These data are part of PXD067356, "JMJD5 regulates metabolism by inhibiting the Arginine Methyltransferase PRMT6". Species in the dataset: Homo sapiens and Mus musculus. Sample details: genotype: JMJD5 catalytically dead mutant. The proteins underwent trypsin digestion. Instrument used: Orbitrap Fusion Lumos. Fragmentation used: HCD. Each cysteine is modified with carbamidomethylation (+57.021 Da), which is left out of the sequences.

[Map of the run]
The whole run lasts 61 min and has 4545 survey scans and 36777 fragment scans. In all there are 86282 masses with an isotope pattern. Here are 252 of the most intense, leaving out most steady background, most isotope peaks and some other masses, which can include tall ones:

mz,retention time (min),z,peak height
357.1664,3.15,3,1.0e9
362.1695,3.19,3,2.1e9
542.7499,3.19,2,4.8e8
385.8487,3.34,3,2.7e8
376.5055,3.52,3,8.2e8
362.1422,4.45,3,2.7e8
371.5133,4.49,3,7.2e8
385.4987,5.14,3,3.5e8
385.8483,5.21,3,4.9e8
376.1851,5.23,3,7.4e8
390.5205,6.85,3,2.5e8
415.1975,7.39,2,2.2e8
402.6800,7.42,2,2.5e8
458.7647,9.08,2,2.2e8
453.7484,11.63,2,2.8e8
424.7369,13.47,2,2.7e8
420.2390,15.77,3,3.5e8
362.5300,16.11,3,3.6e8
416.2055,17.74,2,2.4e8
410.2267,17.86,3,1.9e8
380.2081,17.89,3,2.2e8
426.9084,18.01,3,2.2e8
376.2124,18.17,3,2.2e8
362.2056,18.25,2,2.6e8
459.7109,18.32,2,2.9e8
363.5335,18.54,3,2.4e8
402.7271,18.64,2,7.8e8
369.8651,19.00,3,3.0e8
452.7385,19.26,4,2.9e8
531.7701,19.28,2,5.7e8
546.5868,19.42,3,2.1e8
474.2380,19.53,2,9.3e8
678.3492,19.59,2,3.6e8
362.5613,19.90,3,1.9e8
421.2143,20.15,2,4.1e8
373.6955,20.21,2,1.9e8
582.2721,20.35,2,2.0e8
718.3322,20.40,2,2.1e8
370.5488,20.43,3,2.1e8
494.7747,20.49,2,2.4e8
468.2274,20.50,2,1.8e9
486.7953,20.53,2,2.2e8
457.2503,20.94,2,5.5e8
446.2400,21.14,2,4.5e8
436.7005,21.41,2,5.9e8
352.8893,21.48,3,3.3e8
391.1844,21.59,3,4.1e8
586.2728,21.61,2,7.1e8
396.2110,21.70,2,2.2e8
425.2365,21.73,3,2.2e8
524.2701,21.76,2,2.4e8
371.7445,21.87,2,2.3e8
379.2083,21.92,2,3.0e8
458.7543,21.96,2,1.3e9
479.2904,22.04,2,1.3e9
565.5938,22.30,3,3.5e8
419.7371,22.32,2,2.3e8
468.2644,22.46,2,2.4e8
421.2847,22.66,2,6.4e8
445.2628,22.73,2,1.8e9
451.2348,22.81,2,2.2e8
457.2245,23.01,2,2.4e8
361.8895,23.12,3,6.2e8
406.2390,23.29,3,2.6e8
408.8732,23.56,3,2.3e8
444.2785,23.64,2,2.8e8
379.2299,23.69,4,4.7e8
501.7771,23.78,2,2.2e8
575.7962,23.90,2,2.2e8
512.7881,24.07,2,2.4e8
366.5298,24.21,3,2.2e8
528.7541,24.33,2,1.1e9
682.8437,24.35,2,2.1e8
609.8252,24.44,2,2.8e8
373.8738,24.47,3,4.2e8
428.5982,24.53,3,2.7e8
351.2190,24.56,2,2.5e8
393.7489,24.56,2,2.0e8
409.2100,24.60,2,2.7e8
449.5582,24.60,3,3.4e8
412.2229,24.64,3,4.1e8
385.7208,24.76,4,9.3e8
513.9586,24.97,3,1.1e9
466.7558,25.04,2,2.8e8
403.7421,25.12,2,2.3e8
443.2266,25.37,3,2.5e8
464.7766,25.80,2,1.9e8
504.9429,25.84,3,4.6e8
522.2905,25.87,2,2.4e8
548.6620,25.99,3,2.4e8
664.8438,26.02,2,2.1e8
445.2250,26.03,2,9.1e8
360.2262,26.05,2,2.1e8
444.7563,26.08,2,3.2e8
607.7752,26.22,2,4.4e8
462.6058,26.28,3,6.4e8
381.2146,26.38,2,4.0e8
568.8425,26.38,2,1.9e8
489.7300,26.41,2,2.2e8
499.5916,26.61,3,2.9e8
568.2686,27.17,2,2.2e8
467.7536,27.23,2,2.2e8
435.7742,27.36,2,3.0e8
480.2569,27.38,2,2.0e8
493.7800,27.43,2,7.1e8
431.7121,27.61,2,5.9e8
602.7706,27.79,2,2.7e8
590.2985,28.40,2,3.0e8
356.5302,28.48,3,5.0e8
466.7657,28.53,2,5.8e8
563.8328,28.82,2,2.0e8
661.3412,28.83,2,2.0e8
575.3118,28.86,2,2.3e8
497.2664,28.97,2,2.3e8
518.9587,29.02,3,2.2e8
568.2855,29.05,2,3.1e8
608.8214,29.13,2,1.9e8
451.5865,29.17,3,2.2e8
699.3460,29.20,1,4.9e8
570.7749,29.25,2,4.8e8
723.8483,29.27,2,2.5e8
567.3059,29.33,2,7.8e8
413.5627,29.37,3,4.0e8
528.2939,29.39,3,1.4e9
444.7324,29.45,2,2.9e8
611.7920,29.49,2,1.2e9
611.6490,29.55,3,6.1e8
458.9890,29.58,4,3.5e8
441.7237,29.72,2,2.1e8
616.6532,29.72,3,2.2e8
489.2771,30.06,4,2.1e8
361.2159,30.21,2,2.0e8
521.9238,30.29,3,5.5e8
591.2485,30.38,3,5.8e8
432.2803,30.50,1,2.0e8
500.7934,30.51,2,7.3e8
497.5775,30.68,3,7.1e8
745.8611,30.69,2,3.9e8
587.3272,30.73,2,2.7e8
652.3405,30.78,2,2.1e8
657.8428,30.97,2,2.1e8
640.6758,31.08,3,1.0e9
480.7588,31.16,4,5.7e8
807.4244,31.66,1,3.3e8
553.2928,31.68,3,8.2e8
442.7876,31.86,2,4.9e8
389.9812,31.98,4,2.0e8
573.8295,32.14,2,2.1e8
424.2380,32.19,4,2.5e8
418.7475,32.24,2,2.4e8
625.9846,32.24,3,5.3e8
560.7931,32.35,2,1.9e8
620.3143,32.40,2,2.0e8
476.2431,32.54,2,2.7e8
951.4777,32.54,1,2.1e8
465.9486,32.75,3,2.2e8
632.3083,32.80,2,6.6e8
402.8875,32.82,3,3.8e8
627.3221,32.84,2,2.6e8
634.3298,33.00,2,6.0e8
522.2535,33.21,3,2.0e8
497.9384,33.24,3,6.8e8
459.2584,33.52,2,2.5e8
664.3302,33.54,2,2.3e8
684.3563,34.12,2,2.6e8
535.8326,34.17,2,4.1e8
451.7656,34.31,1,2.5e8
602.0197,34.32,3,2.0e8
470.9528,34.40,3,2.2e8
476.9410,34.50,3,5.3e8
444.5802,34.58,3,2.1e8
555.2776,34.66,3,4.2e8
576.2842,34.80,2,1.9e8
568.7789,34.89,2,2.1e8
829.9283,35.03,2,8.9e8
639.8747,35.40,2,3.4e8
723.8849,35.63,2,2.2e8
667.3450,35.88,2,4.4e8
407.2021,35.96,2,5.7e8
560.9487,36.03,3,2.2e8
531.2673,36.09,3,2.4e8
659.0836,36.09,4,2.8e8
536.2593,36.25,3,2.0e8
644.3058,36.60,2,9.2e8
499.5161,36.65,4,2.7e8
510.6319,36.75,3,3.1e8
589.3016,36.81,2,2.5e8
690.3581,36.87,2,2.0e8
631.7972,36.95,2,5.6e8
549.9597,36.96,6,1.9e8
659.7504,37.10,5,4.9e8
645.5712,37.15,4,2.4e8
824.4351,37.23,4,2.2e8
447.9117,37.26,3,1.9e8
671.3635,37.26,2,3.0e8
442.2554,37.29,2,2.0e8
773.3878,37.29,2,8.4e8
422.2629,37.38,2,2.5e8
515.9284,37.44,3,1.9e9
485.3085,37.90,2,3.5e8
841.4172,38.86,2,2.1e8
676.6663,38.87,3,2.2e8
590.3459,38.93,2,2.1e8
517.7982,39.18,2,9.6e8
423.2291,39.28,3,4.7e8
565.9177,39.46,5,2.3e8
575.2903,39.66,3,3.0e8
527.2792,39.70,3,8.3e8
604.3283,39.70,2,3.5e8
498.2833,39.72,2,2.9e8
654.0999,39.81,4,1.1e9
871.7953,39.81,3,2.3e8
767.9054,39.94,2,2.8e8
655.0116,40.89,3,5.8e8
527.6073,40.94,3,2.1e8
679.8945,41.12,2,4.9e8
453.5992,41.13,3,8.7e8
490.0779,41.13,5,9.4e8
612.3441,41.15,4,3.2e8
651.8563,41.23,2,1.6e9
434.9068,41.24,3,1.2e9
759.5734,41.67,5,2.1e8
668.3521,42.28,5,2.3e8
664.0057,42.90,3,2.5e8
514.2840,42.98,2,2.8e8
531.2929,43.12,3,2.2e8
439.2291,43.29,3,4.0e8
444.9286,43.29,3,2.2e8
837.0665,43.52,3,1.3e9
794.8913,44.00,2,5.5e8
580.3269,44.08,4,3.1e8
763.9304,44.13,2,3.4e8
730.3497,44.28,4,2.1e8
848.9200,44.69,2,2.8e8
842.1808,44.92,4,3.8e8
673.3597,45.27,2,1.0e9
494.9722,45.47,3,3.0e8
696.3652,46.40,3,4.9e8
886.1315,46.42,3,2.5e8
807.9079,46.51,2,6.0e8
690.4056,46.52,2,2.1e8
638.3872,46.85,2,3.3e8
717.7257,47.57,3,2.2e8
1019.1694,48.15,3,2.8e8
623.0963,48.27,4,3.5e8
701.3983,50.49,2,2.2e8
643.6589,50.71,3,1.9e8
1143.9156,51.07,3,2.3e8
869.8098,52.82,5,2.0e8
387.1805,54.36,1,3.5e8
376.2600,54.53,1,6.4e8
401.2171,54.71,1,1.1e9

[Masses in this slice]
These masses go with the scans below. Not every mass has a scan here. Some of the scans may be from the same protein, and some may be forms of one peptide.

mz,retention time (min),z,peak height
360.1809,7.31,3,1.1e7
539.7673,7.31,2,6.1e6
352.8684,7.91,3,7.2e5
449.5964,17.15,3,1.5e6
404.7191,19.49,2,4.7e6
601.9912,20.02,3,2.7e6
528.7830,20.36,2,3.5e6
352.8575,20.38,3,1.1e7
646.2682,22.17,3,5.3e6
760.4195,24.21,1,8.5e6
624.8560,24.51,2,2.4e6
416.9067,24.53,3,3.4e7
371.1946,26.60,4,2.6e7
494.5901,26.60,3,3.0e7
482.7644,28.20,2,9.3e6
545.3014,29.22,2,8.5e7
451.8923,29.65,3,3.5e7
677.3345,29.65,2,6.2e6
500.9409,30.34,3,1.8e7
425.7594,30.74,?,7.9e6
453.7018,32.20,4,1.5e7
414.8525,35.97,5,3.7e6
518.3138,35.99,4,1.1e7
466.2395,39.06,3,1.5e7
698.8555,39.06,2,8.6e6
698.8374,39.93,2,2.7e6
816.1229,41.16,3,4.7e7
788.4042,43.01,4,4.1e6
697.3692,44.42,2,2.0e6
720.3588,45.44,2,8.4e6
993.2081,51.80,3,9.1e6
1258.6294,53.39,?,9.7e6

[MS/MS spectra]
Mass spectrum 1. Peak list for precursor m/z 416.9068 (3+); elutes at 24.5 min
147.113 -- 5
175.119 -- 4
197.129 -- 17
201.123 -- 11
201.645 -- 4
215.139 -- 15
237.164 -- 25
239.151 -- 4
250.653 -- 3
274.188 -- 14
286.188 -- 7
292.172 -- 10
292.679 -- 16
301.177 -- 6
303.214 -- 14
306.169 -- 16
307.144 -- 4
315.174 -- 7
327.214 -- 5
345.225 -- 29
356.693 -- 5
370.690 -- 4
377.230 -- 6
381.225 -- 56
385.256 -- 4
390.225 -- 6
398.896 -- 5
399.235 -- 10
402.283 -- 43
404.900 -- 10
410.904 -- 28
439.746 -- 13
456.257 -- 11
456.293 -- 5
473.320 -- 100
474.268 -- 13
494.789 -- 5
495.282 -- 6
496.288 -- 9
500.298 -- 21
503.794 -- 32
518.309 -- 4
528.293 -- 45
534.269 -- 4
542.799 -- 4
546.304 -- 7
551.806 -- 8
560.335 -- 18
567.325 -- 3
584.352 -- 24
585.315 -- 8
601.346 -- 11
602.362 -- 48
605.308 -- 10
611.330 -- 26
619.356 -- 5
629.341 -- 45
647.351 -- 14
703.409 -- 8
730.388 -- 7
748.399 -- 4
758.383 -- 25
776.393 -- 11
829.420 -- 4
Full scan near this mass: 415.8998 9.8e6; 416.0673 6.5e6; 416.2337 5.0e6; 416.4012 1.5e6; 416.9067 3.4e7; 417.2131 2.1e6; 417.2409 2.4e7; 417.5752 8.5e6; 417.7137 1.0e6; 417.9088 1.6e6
Peptide call: EIRFTEAVRK, firm
Fragment annotation: 473.320 = y4 | 381.225 = b3-18 | 602.362 = y5 | 528.293 = b4-18 | 629.341 = b5-18 | 402.283 = y3 | 503.794 = y8^2 | 410.904 = prec-18^3 | 237.164 = y4^2 | 758.383 = b6-18 | 584.352 = y5-18 | 560.335 = y9^2 | 292.679 = y5-18^2 | 215.139 = a2 | 647.351 = b5 | 303.214 = y2 | 776.393 = b6 | 456.257 = internal EAVR | 399.235 = b3 | 703.409 = y6 | 551.806 = b9^2 | 315.174 = b5-18^2 | 546.304 = b4 | 286.188 = y2-17 | 495.282 = y8-17^2 | 456.293 = y4-17 | 494.789 = y8-18^2 | 327.214 = internal AVR | 147.113 = y1 | 619.356 = a5 | 518.309 = a4 | 829.420 = b7-18 | 748.399 = a6 | 201.645 = y3^2 | 534.269 = internal RFTE | 385.256 = y3-17 | 542.799 = b9-18^2

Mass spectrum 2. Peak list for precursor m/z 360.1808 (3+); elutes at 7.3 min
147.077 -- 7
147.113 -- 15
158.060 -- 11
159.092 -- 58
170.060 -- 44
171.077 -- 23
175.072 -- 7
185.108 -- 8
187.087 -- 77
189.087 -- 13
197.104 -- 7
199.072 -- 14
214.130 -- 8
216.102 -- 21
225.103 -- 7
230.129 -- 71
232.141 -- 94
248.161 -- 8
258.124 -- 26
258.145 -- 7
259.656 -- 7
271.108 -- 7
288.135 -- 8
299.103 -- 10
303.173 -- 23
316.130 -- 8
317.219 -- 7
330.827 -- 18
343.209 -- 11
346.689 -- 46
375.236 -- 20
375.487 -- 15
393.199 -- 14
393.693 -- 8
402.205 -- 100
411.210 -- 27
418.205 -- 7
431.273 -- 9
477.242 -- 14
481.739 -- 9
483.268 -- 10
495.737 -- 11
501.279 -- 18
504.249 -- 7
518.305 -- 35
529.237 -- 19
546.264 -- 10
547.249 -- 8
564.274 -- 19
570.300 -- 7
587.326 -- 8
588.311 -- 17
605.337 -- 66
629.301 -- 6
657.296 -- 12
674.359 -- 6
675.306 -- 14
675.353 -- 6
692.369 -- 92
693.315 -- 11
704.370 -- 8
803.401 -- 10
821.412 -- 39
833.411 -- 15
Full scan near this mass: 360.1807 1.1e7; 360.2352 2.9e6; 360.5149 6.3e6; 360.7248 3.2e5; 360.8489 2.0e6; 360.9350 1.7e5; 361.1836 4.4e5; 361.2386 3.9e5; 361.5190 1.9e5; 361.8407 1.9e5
Peptide call: AWESSSRQK, firm
Fragment annotation: 402.205 = y7-18^2 | 692.369 = y6 | 230.129 = a2 | 605.337 = y5 | 159.092 = immonium W | 346.689 = y6^2 | 821.412 = y7 | 518.305 = y4 | 411.210 = y7^2 | 258.124 = b2 | 303.173 = y5^2 | 501.279 = y4-17 | 588.311 = y5-17 | 147.113 = y1 | 495.737 = y8-17^2 | 803.401 = y7-18 | 431.273 = y3 | 316.130 = internal WE | 288.135 = internal WE-28 | 587.326 = y5-18 | 175.072 = internal SS | 258.145 = y2-17 | 147.077 = internal SS-28 | 259.656 = y4^2 | 418.205 = internal SSSR | 504.249 = y8^2 | 674.359 = y6-18

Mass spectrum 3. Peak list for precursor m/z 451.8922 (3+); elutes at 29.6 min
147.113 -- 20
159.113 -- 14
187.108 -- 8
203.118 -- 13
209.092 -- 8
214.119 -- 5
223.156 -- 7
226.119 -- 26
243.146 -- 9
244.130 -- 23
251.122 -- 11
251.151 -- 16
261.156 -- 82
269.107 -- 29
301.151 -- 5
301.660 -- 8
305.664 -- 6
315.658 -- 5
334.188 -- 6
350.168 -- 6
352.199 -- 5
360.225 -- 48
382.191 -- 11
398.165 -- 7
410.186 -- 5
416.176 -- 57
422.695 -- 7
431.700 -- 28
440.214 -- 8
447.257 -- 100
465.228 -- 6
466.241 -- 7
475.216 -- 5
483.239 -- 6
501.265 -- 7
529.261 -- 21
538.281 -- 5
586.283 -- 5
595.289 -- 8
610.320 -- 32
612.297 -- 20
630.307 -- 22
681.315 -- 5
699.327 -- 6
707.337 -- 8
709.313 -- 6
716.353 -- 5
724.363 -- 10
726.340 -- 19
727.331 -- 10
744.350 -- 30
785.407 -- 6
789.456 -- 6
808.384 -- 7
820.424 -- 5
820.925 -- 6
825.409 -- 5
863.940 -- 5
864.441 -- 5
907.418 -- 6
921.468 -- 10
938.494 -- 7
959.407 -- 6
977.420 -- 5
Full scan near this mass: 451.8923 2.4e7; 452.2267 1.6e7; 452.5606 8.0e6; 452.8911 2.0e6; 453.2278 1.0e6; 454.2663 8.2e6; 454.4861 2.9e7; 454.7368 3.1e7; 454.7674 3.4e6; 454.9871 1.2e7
Peptide call: FMHLTNYSVNK, firm
Fragment annotation: 447.257 = y4 | 261.156 = y2 | 416.176 = b3 | 360.225 = y3 | 610.320 = y5 | 744.350 = b6 | 269.107 = internal MH | 244.130 = y2-17 | 630.307 = b5 | 529.261 = b4 | 612.297 = b5-18 | 147.113 = y1 | 726.340 = b6-18 | 251.151 = internal HL | 159.113 = internal SV-28 | 382.191 = internal MHL | 251.122 = a2 | 727.331 = b6-17 | 921.468 = y8-17 | 724.363 = y6 | 243.146 = y2-18 | 707.337 = y6-17 | 187.108 = internal SV | 595.289 = y10-17^2 | 223.156 = internal HL-28 | 501.265 = a4 | 466.241 = internal HLTN | 938.494 = y8 | 398.165 = b3-18 | 808.384 = y7-17 | 483.239 = internal MHLT | 305.664 = y5^2 | 907.418 = b7 | 334.188 = internal HLT-18 | 716.353 = a6 | 214.119 = internal VN | 352.199 = internal HLT | 301.151 = internal SVN | 825.409 = y7 | 977.420 = b8-17 | 315.658 = b5^2 | 538.281 = y9^2

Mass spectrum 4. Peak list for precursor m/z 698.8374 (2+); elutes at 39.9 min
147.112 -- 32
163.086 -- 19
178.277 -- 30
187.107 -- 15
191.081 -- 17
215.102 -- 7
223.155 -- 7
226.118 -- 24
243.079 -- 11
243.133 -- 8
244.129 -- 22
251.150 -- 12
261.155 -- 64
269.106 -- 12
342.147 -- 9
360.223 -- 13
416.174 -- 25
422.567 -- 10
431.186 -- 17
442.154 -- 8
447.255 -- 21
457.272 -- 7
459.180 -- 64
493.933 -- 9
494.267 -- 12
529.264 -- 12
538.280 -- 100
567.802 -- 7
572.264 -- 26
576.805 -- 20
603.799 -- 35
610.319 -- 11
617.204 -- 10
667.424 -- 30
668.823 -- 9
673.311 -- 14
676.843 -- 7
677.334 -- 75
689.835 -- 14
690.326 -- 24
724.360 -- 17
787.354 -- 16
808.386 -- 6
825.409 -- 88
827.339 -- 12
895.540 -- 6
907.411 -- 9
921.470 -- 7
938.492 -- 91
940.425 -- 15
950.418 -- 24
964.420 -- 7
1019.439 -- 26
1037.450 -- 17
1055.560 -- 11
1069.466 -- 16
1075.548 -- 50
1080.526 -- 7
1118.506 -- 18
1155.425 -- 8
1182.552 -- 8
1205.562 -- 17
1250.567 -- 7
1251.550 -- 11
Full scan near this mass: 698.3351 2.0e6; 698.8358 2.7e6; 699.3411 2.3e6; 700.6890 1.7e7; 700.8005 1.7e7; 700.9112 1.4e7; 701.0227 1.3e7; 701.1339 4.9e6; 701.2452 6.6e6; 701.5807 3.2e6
Relative to scan 3, the neutral mass is about 43.01 Da heavier. The peaks in common include that scan's y2, y3, y4, y5, y6, y7, y8 and y9^2. Moved by the same mass: that scan's b3 to 459.180, b4 to 572.264, b5 to 673.311, b6 to 787.354, b7 to 950.418.
Peptide call: [Carbamyl]-FMHLTNYSVNK, good
Fragment annotation: 538.280 = y9^2 | 938.492 = y8 | 825.409 = y7 | 459.180 = b3 | 261.155 = y2 | 1075.548 = y9 | 603.799 = y10^2 | 147.112 = y1 | 1019.439 = b8-18 | 572.264 = b4 | 950.418 = b7 | 690.326 = prec-17^2 | 244.129 = y2-17 | 447.255 = y4 | 163.086 = a1 | 1118.506 = b9-18 | 191.081 = b1 | 431.186 = a3 | 1037.450 = b8 | 724.360 = y6 | 787.354 = b6 | 187.107 = internal SV | 689.835 = prec-18^2 | 673.311 = b5 | 360.223 = y3 | 251.150 = internal HL | 269.106 = internal MH | 610.319 = y5 | 1250.567 = b10 | 921.470 = y8-17 | 223.155 = internal HL-28 | 808.386 = y7-17

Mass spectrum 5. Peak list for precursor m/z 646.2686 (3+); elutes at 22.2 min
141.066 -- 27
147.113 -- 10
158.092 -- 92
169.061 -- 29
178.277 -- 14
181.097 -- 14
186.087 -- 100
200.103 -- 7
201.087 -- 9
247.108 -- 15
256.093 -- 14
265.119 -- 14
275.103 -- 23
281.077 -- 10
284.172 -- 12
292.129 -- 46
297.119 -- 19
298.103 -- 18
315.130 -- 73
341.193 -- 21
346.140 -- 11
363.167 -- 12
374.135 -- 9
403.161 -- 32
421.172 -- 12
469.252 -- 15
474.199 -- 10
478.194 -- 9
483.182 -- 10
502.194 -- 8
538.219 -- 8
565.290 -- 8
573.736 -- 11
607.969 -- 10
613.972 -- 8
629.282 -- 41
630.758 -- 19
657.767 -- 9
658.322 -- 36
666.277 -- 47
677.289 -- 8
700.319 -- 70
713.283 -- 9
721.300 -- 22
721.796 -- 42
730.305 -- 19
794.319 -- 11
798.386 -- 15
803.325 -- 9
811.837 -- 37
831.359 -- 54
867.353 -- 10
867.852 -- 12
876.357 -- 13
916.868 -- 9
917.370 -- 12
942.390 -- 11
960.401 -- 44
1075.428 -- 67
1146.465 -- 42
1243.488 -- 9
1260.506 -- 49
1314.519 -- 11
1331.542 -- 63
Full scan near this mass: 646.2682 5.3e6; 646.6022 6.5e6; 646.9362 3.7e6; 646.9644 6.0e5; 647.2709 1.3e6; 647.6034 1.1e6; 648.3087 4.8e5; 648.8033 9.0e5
Peptide call: NAEYQANADEMACQGHK, firm
Fragment annotation: 186.087 = b2 | 158.092 = a2 | 315.130 = b3 | 700.319 = y6 | 1075.428 = y9 | 1331.542 = y12 | 831.359 = y7 | 1260.506 = y11 | 666.277 = y12^2 | 292.129 = internal YQ | 960.401 = y8 | 721.796 = y13-17^2 | 1146.465 = y10 | 629.282 = y5 | 811.837 = y14^2 | 403.161 = internal EYQ-18 | 169.061 = b2-17 | 721.300 = y13-18^2 | 341.193 = y3 | 297.119 = b3-18 | 730.305 = y13^2 | 630.758 = y11^2 | 298.103 = b3-17 | 469.252 = y4 | 876.357 = y15^2 | 867.852 = y15-17^2 | 363.167 = internal YQA | 421.172 = internal EYQ | 284.172 = y2 | 942.390 = y8-18 | 1314.519 = y12-17 | 573.736 = y10^2 | 867.353 = y15-18^2 | 147.113 = y1 | 201.087 = internal AE | 1243.488 = y11-17 | 657.767 = y12-17^2 | 478.194 = b4 | 803.325 = y14-17^2 | 538.219 = y9^2 | 677.289 = b6 | 200.103 = internal QA

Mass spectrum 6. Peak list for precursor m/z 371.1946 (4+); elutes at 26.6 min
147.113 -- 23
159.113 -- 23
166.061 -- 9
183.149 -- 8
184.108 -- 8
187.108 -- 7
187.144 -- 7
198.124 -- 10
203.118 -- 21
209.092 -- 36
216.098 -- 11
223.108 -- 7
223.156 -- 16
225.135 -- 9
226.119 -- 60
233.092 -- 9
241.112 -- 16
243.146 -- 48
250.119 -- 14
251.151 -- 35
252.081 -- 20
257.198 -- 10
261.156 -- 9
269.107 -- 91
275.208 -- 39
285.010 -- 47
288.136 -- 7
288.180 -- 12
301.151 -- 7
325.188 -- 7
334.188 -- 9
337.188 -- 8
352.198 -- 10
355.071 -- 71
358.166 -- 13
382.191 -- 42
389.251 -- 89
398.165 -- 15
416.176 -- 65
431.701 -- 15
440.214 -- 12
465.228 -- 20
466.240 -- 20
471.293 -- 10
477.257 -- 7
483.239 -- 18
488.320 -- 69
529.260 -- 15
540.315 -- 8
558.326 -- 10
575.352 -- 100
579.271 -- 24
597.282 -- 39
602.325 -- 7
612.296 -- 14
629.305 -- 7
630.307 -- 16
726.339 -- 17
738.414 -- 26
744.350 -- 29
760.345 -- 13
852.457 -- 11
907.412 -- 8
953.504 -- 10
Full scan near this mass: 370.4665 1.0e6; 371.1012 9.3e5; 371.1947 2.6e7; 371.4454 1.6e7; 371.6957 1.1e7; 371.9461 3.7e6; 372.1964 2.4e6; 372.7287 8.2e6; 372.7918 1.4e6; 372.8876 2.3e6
Relative to scan 3, the neutral mass is about 128.09 Da heavier. Shared peaks include scan 3's b3, b4, b5, b6, b7 and y1. Shifted by that mass: scan 3's y2 to 389.251 (y3 here), y3 to 488.320 (y4 here), y4 to 575.352 (y5 here), y5 to 738.414 (y6 here), y6 to 852.457 (y7 here).
Peptide call: FMHLTNYSVNKK, firm
Fragment annotation: 575.352 = y5 | 269.107 = internal MH | 389.251 = y3 | 488.320 = y4 | 416.176 = b3 | 243.146 = internal NK | 382.191 = internal MHL | 275.208 = y2 | 251.151 = internal HL | 744.350 = b6 | 738.414 = y6 | 147.113 = y1 | 159.113 = internal SV-28 | 466.240 = internal HLTN | 483.239 = internal MHLT | 726.339 = b6-18 | 241.112 = internal MH-28 | 630.307 = b5 | 223.156 = internal HL-28 | 529.260 = b4 | 398.165 = b3-18 | 612.296 = b5-18 | 288.180 = y5^2 | 852.457 = y7 | 216.098 = internal TN | 471.293 = y4-17 | 352.198 = internal HLT | 953.504 = y8 | 558.326 = y5-17 | 257.198 = y2-18 | 334.188 = internal HLT-18 | 907.412 = b7 | 477.257 = y8^2 | 187.108 = internal SV | 301.151 = internal SVN | 602.325 = y10^2

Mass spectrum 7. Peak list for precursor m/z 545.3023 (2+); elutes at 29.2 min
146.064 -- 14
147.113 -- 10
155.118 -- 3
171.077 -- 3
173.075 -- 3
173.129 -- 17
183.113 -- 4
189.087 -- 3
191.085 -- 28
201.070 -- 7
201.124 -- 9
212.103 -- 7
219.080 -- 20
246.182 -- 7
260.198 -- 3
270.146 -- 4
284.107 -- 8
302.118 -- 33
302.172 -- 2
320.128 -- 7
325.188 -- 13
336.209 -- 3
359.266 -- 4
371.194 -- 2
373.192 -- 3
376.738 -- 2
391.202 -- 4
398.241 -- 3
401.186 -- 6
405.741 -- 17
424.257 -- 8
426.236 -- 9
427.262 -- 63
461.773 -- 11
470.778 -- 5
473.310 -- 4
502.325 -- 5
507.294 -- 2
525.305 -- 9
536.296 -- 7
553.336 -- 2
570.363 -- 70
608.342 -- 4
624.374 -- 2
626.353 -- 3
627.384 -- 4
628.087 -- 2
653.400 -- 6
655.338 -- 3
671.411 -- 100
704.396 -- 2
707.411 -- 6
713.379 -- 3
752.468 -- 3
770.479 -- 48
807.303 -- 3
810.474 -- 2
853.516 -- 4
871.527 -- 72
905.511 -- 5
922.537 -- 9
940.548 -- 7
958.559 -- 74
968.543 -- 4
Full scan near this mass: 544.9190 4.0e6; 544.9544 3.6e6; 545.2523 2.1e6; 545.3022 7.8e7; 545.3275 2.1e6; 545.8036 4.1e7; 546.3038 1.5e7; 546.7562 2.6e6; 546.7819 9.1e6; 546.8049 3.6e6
Peptide call: MSTVTPNIVK, firm
Fragment annotation: 671.411 = y6 | 958.559 = y9 | 871.527 = y8 | 570.363 = y5 | 427.262 = y8-18^2 | 770.479 = y7 | 302.118 = b3-18 | 191.085 = a2 | 219.080 = b2 | 173.129 = internal TV-28 | 325.188 = internal PNI | 147.113 = y1 | 201.124 = internal TV | 426.236 = internal TPNI | 424.257 = internal PNIV | 940.548 = y9-18 | 246.182 = y2 | 536.296 = prec-18^2 | 201.070 = b2-18 | 212.103 = internal PN | 320.128 = b3 | 401.186 = b4-18 | 653.400 = y6-18 | 470.778 = y9-18^2 | 473.310 = y4 | 183.113 = internal TV-18 | 853.516 = y8-18 | 359.266 = y3 | 752.468 = y7-18 | 189.087 = internal ST | 336.209 = y6^2 | 171.077 = internal ST-18 | 376.738 = y7-18^2 | 302.172 = internal TVT | 553.336 = y5-17

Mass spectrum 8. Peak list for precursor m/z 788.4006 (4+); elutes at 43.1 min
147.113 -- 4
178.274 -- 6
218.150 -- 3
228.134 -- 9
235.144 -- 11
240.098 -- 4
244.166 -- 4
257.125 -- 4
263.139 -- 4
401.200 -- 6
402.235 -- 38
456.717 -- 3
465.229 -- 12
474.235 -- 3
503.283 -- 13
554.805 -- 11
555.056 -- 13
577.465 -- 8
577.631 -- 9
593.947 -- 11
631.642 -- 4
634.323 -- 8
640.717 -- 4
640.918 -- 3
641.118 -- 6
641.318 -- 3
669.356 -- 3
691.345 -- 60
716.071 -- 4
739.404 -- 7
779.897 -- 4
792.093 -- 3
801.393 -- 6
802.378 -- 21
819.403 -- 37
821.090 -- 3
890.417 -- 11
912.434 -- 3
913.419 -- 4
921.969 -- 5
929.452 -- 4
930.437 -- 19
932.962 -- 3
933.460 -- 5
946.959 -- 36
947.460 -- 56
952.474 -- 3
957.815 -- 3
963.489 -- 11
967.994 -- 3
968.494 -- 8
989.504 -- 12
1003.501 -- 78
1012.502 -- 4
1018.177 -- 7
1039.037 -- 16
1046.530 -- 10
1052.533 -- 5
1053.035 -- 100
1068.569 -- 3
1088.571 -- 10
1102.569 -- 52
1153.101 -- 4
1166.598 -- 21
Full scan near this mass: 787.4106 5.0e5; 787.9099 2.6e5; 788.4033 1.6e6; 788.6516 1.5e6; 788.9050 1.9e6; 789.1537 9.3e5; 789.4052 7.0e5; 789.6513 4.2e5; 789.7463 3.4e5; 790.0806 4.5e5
Peptide call: VYCQRMQEENITRALIVVQQGMTPSAK, firm
Fragment annotation: 1053.035 = b17^2 | 1003.501 = b16^2 | 691.345 = y7 | 947.460 = y9 | 1102.569 = b18^2 | 402.235 = y4 | 819.403 = y8 | 946.959 = b15^2 | 802.378 = y8-17 | 1166.598 = b19^2 | 930.437 = y9-17 | 503.283 = y5 | 465.229 = y9-18^2 | 890.417 = b14^2 | 593.947 = b14^3 | 963.489 = y25^3 | 235.144 = a2 | 1046.530 = y10 | 228.134 = internal NI | 634.323 = y6 | 401.200 = y8-18^2 | 801.393 = y8-18 | 147.113 = y1 | 929.452 = y9-18 | 257.125 = internal QQ | 263.139 = b2 | 631.642 = b15^3 | 218.150 = y2 | 474.235 = y9^2

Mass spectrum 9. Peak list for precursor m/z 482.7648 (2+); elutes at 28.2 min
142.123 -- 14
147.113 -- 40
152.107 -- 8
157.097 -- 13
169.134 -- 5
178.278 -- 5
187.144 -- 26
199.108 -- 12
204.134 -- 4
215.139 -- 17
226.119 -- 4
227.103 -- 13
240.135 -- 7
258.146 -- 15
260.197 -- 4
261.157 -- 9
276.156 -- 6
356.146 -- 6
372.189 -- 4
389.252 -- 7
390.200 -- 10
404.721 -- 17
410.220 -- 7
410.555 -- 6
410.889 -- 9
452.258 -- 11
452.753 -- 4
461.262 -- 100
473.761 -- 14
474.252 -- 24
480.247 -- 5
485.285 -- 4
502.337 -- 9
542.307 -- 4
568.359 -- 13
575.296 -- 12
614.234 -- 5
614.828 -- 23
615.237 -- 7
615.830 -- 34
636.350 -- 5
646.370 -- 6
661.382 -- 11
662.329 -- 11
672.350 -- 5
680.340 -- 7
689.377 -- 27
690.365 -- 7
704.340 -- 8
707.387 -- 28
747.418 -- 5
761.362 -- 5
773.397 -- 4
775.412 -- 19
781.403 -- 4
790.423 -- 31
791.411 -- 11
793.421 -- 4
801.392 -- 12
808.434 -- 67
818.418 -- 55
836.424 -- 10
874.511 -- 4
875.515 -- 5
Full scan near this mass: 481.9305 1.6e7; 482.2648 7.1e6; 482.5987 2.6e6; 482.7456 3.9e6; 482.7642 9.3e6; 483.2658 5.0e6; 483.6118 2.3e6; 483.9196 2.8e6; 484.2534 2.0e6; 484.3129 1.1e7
Peptide call: [Carbamyl]-LTARGFEK, good
Fragment annotation: 808.434 = y7 | 818.418 = b7 | 147.113 = y1 | 790.423 = y7-18 | 707.387 = y6 | 689.377 = b6 | 474.252 = prec-17^2 | 404.721 = y7^2 | 258.146 = b2 | 473.761 = prec-18^2 | 157.097 = b1 | 801.392 = b7-17 | 661.382 = a6 | 791.411 = y7-17 | 240.135 = b2-18 | 690.365 = y6-17 | 276.156 = y2 | 672.350 = b6-17 | 636.350 = y5 | 480.247 = y4 | 542.307 = b5 | 485.285 = b4

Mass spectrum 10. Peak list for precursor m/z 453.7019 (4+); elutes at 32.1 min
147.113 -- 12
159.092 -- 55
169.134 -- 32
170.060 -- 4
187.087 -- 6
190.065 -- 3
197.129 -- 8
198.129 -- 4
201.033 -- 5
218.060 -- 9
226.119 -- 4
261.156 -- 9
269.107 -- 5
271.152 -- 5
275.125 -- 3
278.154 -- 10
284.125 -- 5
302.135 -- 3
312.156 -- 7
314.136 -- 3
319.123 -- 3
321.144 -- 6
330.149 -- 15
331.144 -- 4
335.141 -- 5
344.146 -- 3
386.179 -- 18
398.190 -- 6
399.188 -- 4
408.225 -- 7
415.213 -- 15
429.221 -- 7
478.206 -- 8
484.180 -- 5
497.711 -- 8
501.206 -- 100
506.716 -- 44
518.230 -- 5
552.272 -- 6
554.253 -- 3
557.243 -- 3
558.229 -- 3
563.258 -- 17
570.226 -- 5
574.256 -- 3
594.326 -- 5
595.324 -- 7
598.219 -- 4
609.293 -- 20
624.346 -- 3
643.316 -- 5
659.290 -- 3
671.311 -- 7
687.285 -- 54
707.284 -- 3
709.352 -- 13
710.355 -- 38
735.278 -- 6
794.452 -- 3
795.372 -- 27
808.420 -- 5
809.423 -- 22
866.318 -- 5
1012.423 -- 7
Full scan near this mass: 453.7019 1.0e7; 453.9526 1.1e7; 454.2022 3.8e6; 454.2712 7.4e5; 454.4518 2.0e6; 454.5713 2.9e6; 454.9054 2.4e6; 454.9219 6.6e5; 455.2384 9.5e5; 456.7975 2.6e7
Peptide call: RNDDWLGCWGHHMK, firm
Fragment annotation: 501.206 = b4 | 159.092 = immonium W | 687.285 = b5 | 506.716 = y8^2 | 795.372 = y6 | 609.293 = y5 | 386.179 = b3 | 563.258 = y9^2 | 415.213 = y3 | 147.113 = y1 | 278.154 = y2 | 218.060 = internal GC | 478.206 = y7^2 | 1012.423 = y8 | 552.272 = y4 | 398.190 = y6^2 | 518.230 = internal WGHH | 335.141 = b5-18^2 | 269.107 = internal HM | 271.152 = b2 | 484.180 = b4-17 | 331.144 = internal LGC | 190.065 = internal GC-28 | 275.125 = internal HH | 344.146 = b5^2 | 659.290 = a5

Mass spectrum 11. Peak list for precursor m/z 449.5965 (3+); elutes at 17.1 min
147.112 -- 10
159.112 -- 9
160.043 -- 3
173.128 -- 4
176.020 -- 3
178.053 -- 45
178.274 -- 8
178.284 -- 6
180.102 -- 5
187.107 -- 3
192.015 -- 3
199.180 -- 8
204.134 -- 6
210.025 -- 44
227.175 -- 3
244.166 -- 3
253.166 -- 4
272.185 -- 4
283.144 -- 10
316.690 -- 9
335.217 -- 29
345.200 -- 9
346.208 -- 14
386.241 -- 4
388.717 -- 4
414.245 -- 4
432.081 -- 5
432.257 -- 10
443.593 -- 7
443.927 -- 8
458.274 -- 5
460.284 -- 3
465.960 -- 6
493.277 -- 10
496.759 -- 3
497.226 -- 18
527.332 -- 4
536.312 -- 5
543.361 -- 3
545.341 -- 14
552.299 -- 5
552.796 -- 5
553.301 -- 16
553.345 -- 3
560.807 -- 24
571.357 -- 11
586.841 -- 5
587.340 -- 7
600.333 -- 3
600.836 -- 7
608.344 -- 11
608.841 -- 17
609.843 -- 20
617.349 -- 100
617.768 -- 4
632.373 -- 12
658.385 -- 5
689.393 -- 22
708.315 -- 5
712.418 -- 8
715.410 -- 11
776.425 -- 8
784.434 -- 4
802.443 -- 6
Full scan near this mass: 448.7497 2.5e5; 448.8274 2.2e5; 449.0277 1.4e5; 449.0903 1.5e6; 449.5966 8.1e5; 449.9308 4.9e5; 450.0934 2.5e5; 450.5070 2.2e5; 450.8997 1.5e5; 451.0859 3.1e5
Peptide call: ILRTSSGSIREK, firm
Fragment annotation: 617.349 = y11^2 | 560.807 = y10^2 | 689.393 = y6 | 608.841 = y11-17^2 | 545.341 = y4 | 632.373 = y5 | 715.410 = b7 | 571.357 = b5 | 608.344 = y11-18^2 | 432.257 = y3 | 147.112 = y1 | 316.690 = y5^2 | 345.200 = y6^2 | 443.927 = prec-18^3 13C | 199.180 = a2 | 776.425 = y7 | 600.836 = b11^2 | 443.593 = prec-18^3 | 802.443 = b8 | 552.796 = y10-17^2 13C | 658.385 = b6 | 458.274 = internal LRTS | 536.312 = b10^2 | 552.299 = y10-17^2 | 388.717 = y7^2 | 784.434 = b8-18 | 414.245 = y3-18 | 527.332 = y4-18 | 227.175 = b2 | 553.345 = b5-18 | 543.361 = a5

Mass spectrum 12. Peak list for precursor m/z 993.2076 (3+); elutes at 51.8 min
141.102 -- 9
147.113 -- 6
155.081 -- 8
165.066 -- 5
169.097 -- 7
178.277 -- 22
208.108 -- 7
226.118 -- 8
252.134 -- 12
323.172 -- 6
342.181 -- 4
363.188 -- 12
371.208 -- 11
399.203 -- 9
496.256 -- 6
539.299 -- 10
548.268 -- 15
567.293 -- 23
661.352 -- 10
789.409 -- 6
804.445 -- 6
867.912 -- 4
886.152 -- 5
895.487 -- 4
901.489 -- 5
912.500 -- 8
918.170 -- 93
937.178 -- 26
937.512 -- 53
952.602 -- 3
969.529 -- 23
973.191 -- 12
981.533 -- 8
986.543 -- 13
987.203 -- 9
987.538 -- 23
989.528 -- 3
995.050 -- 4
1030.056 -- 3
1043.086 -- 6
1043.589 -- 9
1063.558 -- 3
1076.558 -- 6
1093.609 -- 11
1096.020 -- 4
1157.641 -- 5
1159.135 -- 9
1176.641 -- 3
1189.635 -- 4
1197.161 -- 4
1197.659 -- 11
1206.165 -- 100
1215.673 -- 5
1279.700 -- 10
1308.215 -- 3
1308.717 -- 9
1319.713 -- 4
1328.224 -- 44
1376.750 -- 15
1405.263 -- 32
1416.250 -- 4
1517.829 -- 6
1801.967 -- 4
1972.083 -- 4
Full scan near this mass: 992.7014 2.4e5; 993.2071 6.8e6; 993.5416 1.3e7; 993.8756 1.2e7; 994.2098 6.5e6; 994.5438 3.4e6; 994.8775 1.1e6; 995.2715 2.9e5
Peptide call: APGPPFPQTLGIANVATRLSSIQLGQSEK, firm
Fragment annotation: 1206.165 = y23^2 | 918.170 = y26^3 | 937.512 = y27^3 13C | 1328.224 = y25^2 | 1405.263 = y27^2 | 937.178 = y27^3 | 987.538 = prec-17^3 | 969.529 = y28^3 | 567.293 = b6 | 548.268 = y5 | 1376.750 = y26^2 | 986.543 = y19^2 | 252.134 = internal PGP | 363.188 = y3 | 1093.609 = y21^2 | 1197.659 = y23-17^2 | 661.352 = y6 | 539.299 = a6 | 1279.700 = y24^2 | 987.203 = prec-18^3 | 141.102 = a2 | 1308.717 = b26^2 13C | 399.203 = internal GPPF | 1159.135 = b23^2 | 1043.589 = y20^2 13C | 155.081 = internal PG | 226.118 = b3 | 169.097 = b2 | 208.108 = b3-18 | 789.409 = y7 | 1076.558 = y10 | 1043.086 = y20^2 | 496.256 = internal PGPPF | 323.172 = b4 | 1517.829 = y14 | 147.113 = y1 | 901.489 = y17^2 | 1215.673 = b24^2 | 1157.641 = y22^2 | 1319.713 = y25-17^2 | 1197.161 = y23-18^2 | 342.181 = internal PPF | 1189.635 = y11 | 1416.250 = b28^2 | 1972.083 = y19 | 1801.967 = y17 | 995.050 = b20^2 | 1308.215 = b26^2 | 989.528 = y9 | 1176.641 = b12 | 1063.558 = b11 | 1030.056 = b21-17^2

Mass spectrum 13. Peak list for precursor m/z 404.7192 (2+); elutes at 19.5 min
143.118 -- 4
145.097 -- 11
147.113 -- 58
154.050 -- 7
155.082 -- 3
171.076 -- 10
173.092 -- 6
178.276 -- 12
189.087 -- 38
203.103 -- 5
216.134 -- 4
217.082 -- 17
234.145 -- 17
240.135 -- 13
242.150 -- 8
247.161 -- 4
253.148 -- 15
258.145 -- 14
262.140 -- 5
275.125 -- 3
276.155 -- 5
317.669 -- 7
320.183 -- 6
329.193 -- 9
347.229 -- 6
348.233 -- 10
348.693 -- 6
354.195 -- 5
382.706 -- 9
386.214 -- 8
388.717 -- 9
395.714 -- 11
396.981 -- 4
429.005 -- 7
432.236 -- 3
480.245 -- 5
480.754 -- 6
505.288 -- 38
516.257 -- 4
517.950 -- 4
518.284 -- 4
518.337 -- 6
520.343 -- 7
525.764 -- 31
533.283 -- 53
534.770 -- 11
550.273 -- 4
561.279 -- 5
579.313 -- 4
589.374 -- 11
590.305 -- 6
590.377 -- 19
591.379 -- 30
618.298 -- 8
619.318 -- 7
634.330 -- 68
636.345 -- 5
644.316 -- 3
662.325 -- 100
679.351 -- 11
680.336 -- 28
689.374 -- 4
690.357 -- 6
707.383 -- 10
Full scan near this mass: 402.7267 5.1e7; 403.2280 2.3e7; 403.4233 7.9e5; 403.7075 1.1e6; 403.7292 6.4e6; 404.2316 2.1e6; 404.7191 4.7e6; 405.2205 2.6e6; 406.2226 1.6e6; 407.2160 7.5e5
Against scan 9, this peptide measures about 156.09 Da lighter. Recurring here: scan 9's y1, y2, y4, y5 and y6. Shifted by that mass: that scan's b4 to 329.193 (b3 here), b5 to 386.214 (b4 here), b6 to 533.283 (b5 here), b7 to 662.325 (b6 here).
Peptide call: TARGFEK, firm
Fragment annotation: 662.325 = b6 | 634.330 = a6 | 147.113 = y1 | 533.283 = b5 | 505.288 = a5 | 258.145 = y2-18 | 145.097 = a2 | 395.714 = prec-18^2 | 707.383 = y6 | 329.193 = b3 | 386.214 = b4 | 619.318 = y5-17 | 173.092 = b2 | 690.357 = y6-17 | 480.245 = y4 | 636.345 = y5 | 276.155 = y2 | 354.195 = y6^2 | 516.257 = b5-17 | 689.374 = y6-18 | 644.316 = b6-18 | 432.236 = internal ARGF | 155.082 = b2-18

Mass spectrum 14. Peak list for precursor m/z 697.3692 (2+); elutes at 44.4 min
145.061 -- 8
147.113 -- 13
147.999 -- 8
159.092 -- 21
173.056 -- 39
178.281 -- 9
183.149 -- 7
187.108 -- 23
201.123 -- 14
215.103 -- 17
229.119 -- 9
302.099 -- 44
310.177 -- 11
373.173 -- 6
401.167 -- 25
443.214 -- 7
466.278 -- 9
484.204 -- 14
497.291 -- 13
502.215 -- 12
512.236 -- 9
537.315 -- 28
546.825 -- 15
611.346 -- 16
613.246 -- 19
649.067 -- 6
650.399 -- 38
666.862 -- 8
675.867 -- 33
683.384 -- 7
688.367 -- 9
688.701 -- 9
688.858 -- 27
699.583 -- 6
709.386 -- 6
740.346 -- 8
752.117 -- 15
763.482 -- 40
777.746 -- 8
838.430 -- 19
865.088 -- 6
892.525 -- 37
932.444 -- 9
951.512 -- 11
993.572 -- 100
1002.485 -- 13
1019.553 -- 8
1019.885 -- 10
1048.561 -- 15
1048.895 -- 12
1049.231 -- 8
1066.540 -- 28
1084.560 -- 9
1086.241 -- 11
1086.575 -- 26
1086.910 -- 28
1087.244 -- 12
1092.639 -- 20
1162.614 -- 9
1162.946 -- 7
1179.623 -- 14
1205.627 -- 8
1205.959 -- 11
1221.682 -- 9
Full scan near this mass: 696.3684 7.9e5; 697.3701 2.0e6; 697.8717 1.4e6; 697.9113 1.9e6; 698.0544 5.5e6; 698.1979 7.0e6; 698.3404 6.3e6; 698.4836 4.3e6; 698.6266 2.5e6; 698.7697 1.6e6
Peptide call: [Carbamyl]-EEVTELLARYK, good
Fragment annotation: 993.572 = y8 | 302.099 = b2 | 763.482 = y6 | 173.056 = b1 | 650.399 = y5 | 892.525 = y7 | 537.315 = y4 | 688.858 = prec-17^2 | 401.167 = b3 | 1092.639 = y9 | 613.246 = b5-18 | 611.346 = y10^2 | 546.825 = y9^2 | 484.204 = b4-18 | 201.123 = internal VT | 147.113 = y1 | 497.291 = y8^2 | 502.215 = b4 | 310.177 = y2 | 688.367 = prec-18^2 | 1221.682 = y10 | 1084.560 = b9 | 229.119 = internal EV | 466.278 = y3 | 145.061 = a1 | 373.173 = a3

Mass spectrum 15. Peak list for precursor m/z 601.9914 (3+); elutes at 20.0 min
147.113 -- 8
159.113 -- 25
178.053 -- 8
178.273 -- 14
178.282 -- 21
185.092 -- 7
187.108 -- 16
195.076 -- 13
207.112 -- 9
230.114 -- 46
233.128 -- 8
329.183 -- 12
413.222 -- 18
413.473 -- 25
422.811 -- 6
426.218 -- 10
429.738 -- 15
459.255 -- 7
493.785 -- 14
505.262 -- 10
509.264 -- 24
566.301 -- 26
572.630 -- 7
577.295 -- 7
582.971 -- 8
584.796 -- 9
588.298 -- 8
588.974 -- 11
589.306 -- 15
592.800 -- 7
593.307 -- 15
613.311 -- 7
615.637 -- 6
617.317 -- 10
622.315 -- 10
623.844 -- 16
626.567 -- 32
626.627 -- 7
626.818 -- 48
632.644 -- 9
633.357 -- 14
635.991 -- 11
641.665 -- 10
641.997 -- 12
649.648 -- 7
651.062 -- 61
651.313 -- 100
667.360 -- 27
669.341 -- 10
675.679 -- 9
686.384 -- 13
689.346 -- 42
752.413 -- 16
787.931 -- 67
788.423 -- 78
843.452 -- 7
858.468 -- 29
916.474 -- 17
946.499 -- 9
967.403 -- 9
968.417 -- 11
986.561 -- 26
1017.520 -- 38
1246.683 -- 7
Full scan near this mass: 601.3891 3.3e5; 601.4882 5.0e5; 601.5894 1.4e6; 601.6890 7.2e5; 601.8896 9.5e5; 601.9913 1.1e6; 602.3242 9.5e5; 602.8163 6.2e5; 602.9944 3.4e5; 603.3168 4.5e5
Peptide call: no peptide assigned

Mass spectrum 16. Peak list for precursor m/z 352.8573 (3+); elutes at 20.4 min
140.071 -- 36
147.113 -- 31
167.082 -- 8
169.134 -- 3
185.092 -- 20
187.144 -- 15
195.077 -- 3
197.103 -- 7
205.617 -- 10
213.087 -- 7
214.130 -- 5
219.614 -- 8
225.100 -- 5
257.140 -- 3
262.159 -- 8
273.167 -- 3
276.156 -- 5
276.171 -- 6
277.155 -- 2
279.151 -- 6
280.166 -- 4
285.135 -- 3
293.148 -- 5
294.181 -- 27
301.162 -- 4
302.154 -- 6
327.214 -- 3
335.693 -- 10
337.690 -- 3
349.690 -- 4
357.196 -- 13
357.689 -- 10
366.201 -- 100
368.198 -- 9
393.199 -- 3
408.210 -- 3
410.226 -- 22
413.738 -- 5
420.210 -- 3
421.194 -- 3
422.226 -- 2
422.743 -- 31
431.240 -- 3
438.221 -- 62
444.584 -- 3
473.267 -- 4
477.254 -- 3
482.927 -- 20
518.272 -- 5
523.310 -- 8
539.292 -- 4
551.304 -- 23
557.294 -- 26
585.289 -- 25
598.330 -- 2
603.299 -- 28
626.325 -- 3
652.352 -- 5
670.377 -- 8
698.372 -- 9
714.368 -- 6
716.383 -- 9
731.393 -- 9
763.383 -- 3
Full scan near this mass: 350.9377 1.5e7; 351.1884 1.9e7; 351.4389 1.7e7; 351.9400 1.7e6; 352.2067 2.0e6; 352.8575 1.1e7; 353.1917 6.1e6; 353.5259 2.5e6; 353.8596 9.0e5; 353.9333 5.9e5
Peptide call: [Gln->pyro-Glu]-QTIGRSHFK, firm
Fragment annotation: 366.201 = y6^2 | 438.221 = internal GRSH | 422.743 = y7^2 | 147.113 = y1 | 294.181 = y2 | 185.092 = a2 | 357.196 = y6-18^2 | 357.689 = y6-17^2 | 731.393 = y6 | 213.087 = b2 | 276.171 = y2-18 | 714.368 = y6-17 | 413.738 = y7-18^2 | 518.272 = y4 | 301.162 = internal GRS | 473.267 = y8^2 | 539.292 = b5 | 327.214 = internal IGR | 763.383 = b7 | 626.325 = b6 | 431.240 = y3 | 337.690 = y5^2 | 195.077 = b2-18 | 598.330 = a6 | 277.155 = y2-17

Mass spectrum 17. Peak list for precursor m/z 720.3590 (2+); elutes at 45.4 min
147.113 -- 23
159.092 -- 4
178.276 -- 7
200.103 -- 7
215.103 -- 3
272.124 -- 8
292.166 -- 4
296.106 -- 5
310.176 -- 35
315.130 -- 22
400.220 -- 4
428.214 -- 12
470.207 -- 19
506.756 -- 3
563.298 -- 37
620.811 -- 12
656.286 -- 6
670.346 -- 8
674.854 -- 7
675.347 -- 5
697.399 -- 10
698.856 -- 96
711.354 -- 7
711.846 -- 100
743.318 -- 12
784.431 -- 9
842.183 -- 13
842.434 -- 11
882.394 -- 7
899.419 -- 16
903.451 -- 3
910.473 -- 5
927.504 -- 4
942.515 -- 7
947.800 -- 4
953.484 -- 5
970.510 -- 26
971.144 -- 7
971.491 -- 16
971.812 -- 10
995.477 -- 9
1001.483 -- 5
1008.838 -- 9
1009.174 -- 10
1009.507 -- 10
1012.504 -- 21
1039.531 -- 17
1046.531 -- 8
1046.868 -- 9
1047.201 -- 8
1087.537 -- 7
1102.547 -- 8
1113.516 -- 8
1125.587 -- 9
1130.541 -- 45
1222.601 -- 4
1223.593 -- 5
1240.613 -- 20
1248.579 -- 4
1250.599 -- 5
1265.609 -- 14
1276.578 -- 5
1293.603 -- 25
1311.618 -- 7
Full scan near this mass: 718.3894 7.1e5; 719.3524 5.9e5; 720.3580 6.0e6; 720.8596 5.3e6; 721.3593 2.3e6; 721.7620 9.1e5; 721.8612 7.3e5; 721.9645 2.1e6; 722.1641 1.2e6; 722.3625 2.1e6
Peptide call: [Carbamyl]-GVDLLRSWCYK, good
Fragment annotation: 711.846 = prec-17^2 | 1130.541 = b9 | 563.298 = y8^2 | 310.176 = y2 | 970.510 = b8 | 1293.603 = b10 | 147.113 = y1 | 315.130 = b3 | 1012.504 = y7 | 1240.613 = y9 | 470.207 = y3 | 899.419 = y6 | 1265.609 = a10 | 620.811 = y9^2 | 428.214 = b4 | 743.318 = y5 | 697.399 = b6 | 1125.587 = y8 | 995.477 = y7-17 | 784.431 = b7 | 1102.547 = a9 | 670.346 = y10^2 | 1113.516 = b9-17 | 711.354 = prec-18^2 | 942.515 = a8 | 882.394 = y6-17 | 200.103 = b2 | 656.286 = y4 | 1276.578 = b10-17 | 1223.593 = y9-17 | 953.484 = b8-17 | 400.220 = a4 | 1222.601 = y9-18 | 159.092 = immonium W | 292.166 = y2-18 | 215.103 = internal VD | 506.756 = y7^2

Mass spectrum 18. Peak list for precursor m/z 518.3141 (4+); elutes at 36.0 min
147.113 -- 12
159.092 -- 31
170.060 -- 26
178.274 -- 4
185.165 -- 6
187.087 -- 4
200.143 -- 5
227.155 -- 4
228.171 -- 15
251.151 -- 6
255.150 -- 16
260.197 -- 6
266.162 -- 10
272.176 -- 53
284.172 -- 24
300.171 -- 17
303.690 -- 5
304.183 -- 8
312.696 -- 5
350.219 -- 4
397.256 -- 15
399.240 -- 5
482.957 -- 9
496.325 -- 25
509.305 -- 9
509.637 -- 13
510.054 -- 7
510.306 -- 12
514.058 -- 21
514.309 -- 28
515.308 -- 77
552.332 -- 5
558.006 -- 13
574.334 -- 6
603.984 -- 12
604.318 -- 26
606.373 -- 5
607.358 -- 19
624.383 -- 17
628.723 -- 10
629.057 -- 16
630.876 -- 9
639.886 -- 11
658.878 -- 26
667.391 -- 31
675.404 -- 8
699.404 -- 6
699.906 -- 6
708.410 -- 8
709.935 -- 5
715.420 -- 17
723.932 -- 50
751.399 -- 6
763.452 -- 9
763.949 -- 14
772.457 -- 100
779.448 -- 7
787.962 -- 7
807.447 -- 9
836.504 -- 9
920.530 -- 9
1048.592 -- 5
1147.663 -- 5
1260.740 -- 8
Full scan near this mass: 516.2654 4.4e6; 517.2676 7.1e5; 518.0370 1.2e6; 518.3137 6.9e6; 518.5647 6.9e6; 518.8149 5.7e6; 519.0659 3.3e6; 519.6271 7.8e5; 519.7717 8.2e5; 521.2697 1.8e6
Peptide call: WIVKPPASARGIGIQVIHK, firm
Fragment annotation: 772.457 = y15^2 | 515.308 = y15^3 | 272.176 = a2 | 723.932 = b14^2 | 159.092 = immonium W | 667.391 = b13^2 | 514.309 = prec-17^4 13C | 658.878 = b13-17^2 | 496.325 = y4 | 284.172 = y2 | 514.058 = prec-17^4 | 607.358 = b5-17 | 300.171 = b2 | 715.420 = b14-17^2 | 624.383 = b5 | 629.057 = y18^3 13C | 397.256 = y3 | 228.171 = internal VK | 763.949 = y15-17^2 | 558.006 = y16^3 | 147.113 = y1 | 510.306 = b4-17 | 639.886 = y12^2 | 266.162 = y2-18 | 628.723 = y18^3 | 482.957 = b14^3 | 836.504 = y16^2 | 763.452 = y15-18^2 | 630.876 = y12-18^2 | 304.183 = b5-17^2 | 675.404 = y13^2 | 787.962 = b15^2 | 779.448 = b15-17^2 | 251.151 = internal IH | 399.240 = b3 | 312.696 = b5^2 | 606.373 = b5-18 | 303.690 = b5-18^2 | 350.219 = internal VIH

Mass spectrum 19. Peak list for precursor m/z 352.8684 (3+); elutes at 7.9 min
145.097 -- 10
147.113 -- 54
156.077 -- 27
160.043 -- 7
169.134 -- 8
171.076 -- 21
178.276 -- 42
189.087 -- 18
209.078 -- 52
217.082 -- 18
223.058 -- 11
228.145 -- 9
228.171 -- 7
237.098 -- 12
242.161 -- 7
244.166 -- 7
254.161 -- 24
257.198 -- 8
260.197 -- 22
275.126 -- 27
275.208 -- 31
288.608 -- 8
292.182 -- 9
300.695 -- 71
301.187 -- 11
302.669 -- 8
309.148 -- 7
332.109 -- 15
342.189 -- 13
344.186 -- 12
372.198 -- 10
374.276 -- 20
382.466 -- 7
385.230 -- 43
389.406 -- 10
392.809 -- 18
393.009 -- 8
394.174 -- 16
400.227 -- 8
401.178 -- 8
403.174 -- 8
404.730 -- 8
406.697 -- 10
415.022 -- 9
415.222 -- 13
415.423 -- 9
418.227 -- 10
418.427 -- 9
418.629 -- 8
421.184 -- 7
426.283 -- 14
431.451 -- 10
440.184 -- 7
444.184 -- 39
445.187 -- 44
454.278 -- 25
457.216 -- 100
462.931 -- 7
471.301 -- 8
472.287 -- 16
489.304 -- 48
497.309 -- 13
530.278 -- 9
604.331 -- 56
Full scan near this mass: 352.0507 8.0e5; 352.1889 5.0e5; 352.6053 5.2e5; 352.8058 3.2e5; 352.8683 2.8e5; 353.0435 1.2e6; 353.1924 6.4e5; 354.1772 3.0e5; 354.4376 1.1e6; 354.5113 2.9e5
Peptide call: NARDPRLSK, fair
Fragment annotation: 457.216 = b4 | 300.695 = y5^2 | 147.113 = y1 | 454.278 = internal PRLS | 342.189 = b3 | 292.182 = y5-17^2 | 440.184 = b4-17

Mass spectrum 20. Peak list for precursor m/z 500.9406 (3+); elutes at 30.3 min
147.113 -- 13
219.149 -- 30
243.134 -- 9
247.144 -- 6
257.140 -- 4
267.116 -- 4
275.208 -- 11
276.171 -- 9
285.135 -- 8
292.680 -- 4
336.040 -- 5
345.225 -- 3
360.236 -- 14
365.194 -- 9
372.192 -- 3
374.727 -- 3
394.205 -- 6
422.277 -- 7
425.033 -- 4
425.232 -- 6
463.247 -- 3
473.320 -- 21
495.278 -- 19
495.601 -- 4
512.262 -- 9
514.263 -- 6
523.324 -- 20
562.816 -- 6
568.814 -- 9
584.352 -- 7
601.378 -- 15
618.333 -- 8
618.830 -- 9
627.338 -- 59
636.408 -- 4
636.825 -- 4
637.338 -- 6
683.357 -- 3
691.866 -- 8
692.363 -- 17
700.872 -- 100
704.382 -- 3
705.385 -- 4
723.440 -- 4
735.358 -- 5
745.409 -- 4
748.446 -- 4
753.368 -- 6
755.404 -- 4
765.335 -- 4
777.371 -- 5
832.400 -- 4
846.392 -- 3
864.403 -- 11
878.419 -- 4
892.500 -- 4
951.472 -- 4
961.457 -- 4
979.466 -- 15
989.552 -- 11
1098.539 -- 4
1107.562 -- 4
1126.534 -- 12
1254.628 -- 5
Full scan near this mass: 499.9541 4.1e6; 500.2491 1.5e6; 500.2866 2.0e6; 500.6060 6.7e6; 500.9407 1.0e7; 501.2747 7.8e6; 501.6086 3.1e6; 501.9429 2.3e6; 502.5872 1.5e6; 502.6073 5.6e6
Peptide call: LNHFPGSFQIGRK, firm
Fragment annotation: 473.320 = y4 | 495.278 = y9^2 | 601.378 = y5 | 360.236 = y3 | 147.113 = y1 | 989.552 = y9 | 512.262 = b4 | 365.194 = b3 | 568.814 = y10^2 | 584.352 = y5-17 | 637.338 = y11^2 | 425.232 = y11^3 | 753.368 = b7 | 735.358 = b7-18 | 292.680 = y5-17^2 | 748.446 = y6 | 892.500 = y8 | 374.727 = y6^2 | 463.247 = y12^3
Probably mixed in: EREVLQLQEEVK [z=3] - 514.263 = b4 | 745.409 = y6 | 755.404 = b6 | 1254.628 = b10

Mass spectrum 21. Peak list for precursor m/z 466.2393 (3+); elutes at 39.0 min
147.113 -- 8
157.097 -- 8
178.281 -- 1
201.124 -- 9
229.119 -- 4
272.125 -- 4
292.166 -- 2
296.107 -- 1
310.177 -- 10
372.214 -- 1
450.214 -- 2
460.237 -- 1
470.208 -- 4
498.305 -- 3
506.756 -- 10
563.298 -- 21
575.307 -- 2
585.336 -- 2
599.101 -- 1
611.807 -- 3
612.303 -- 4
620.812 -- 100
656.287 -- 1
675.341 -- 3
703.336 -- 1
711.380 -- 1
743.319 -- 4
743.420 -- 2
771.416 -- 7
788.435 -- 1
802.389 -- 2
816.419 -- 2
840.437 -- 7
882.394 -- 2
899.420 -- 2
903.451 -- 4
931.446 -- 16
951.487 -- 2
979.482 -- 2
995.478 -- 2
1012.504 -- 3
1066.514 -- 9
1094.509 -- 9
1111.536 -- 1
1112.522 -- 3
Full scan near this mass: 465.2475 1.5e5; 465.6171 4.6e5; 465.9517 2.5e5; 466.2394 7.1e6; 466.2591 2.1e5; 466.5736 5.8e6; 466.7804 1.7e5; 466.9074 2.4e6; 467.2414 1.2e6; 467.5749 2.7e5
Against scan 17, the neutral mass is about 43.01 Da lighter. Recurring here: that scan's y3, y4, y5, y6, y7, y7^2, y8^2 and y9^2. Moved by the same mass: scan 17's b2 to 157.097, b3 to 272.125.
Peptide call: GVDLLRSWCYK, firm
Fragment annotation: 620.812 = y9^2 | 563.298 = y8^2 | 310.177 = y2 | 506.756 = y7^2 | 201.124 = internal DL-28 | 147.113 = y1 | 157.097 = b2 | 470.208 = y3 | 743.319 = y5 | 612.303 = y9-17^2 | 229.119 = internal DL | 272.125 = b3 | 1012.504 = y7 | 498.305 = internal DLLR | 611.807 = y9-18^2 | 882.394 = y6-17 | 899.420 = y6 | 995.478 = y7-17 | 450.214 = y6^2 | 292.166 = y2-18 | 460.237 = prec-18^3 | 656.287 = y4

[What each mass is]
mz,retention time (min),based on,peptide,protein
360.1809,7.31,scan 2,AWESSSRQK,TTLL4
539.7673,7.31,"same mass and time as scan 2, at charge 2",AWESSSRQK,TTLL4
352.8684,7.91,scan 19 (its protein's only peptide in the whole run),NARDPRLSK (uncertain),"RGS12, if the peptide is right (rests on one peptide)"
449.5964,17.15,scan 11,ILRTSSGSIREK,FAM98A
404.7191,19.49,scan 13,TARGFEK,TTLL4
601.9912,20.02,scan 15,not assigned,-
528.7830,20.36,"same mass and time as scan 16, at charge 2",[Gln->pyro-Glu]-QTIGRSHFK,TTLL4
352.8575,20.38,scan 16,[Gln->pyro-Glu]-QTIGRSHFK,TTLL4
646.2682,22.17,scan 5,NAEYQANADEMACQGHK,TTLL4
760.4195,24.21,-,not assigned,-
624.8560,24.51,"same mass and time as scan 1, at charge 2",EIRFTEAVRK,TTLL4
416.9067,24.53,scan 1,EIRFTEAVRK,TTLL4
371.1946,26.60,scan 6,FMHLTNYSVNKK,TTLL4 (or a close relative)
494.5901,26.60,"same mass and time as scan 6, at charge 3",FMHLTNYSVNKK,TTLL4 (or a close relative)
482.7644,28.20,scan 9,[Carbamyl]-LTARGFEK,TTLL4
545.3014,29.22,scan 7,MSTVTPNIVK,TTLL4
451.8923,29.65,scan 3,FMHLTNYSVNK,TTLL4 (or a close relative)
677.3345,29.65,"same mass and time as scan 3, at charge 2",FMHLTNYSVNK,TTLL4 (or a close relative)
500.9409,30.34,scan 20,LNHFPGSFQIGRK,TTLL4
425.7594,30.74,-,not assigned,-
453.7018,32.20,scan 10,RNDDWLGCWGHHMK,TTLL4
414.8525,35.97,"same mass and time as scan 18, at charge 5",WIVKPPASARGIGIQVIHK,TTLL4
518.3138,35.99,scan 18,WIVKPPASARGIGIQVIHK,TTLL4
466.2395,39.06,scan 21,GVDLLRSWCYK,TTLL4
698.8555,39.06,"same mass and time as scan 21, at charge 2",GVDLLRSWCYK,TTLL4
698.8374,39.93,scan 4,[Carbamyl]-FMHLTNYSVNK,TTLL4 (or a close relative)
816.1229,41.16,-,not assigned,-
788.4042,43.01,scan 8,VYCQRMQEENITRALIVVQQGMTPSAK,POLR2E
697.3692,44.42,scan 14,[Carbamyl]-EEVTELLARYK,POLR2E
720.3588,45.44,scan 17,[Carbamyl]-GVDLLRSWCYK,TTLL4
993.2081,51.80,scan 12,APGPPFPQTLGIANVATRLSSIQLGQSEK,TTLL4
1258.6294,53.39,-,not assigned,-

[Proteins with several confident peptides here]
- Scans 1, 2, 3, 4, 5, 6, 7, 9, 10, 12, 13, 16, 17, 18, 20 and 21: 14 peptides of Tubulin monoglutamylase TTLL4 (TTLL4, Q14679). These scans cover residues 333-350, 451-479, 611-629, 633-646, 659-671, 709-736, 805-833 and 1063-1073 of its 1199 residues. 2 of the peptides could also come from a close relative.
- Scans 8 and 14: 2 peptides of DNA-directed RNA polymerases I, II, and III subunit RPABC1 (POLR2E, P19388). These scans cover residues 89-115 and 154-164 of its 210 residues.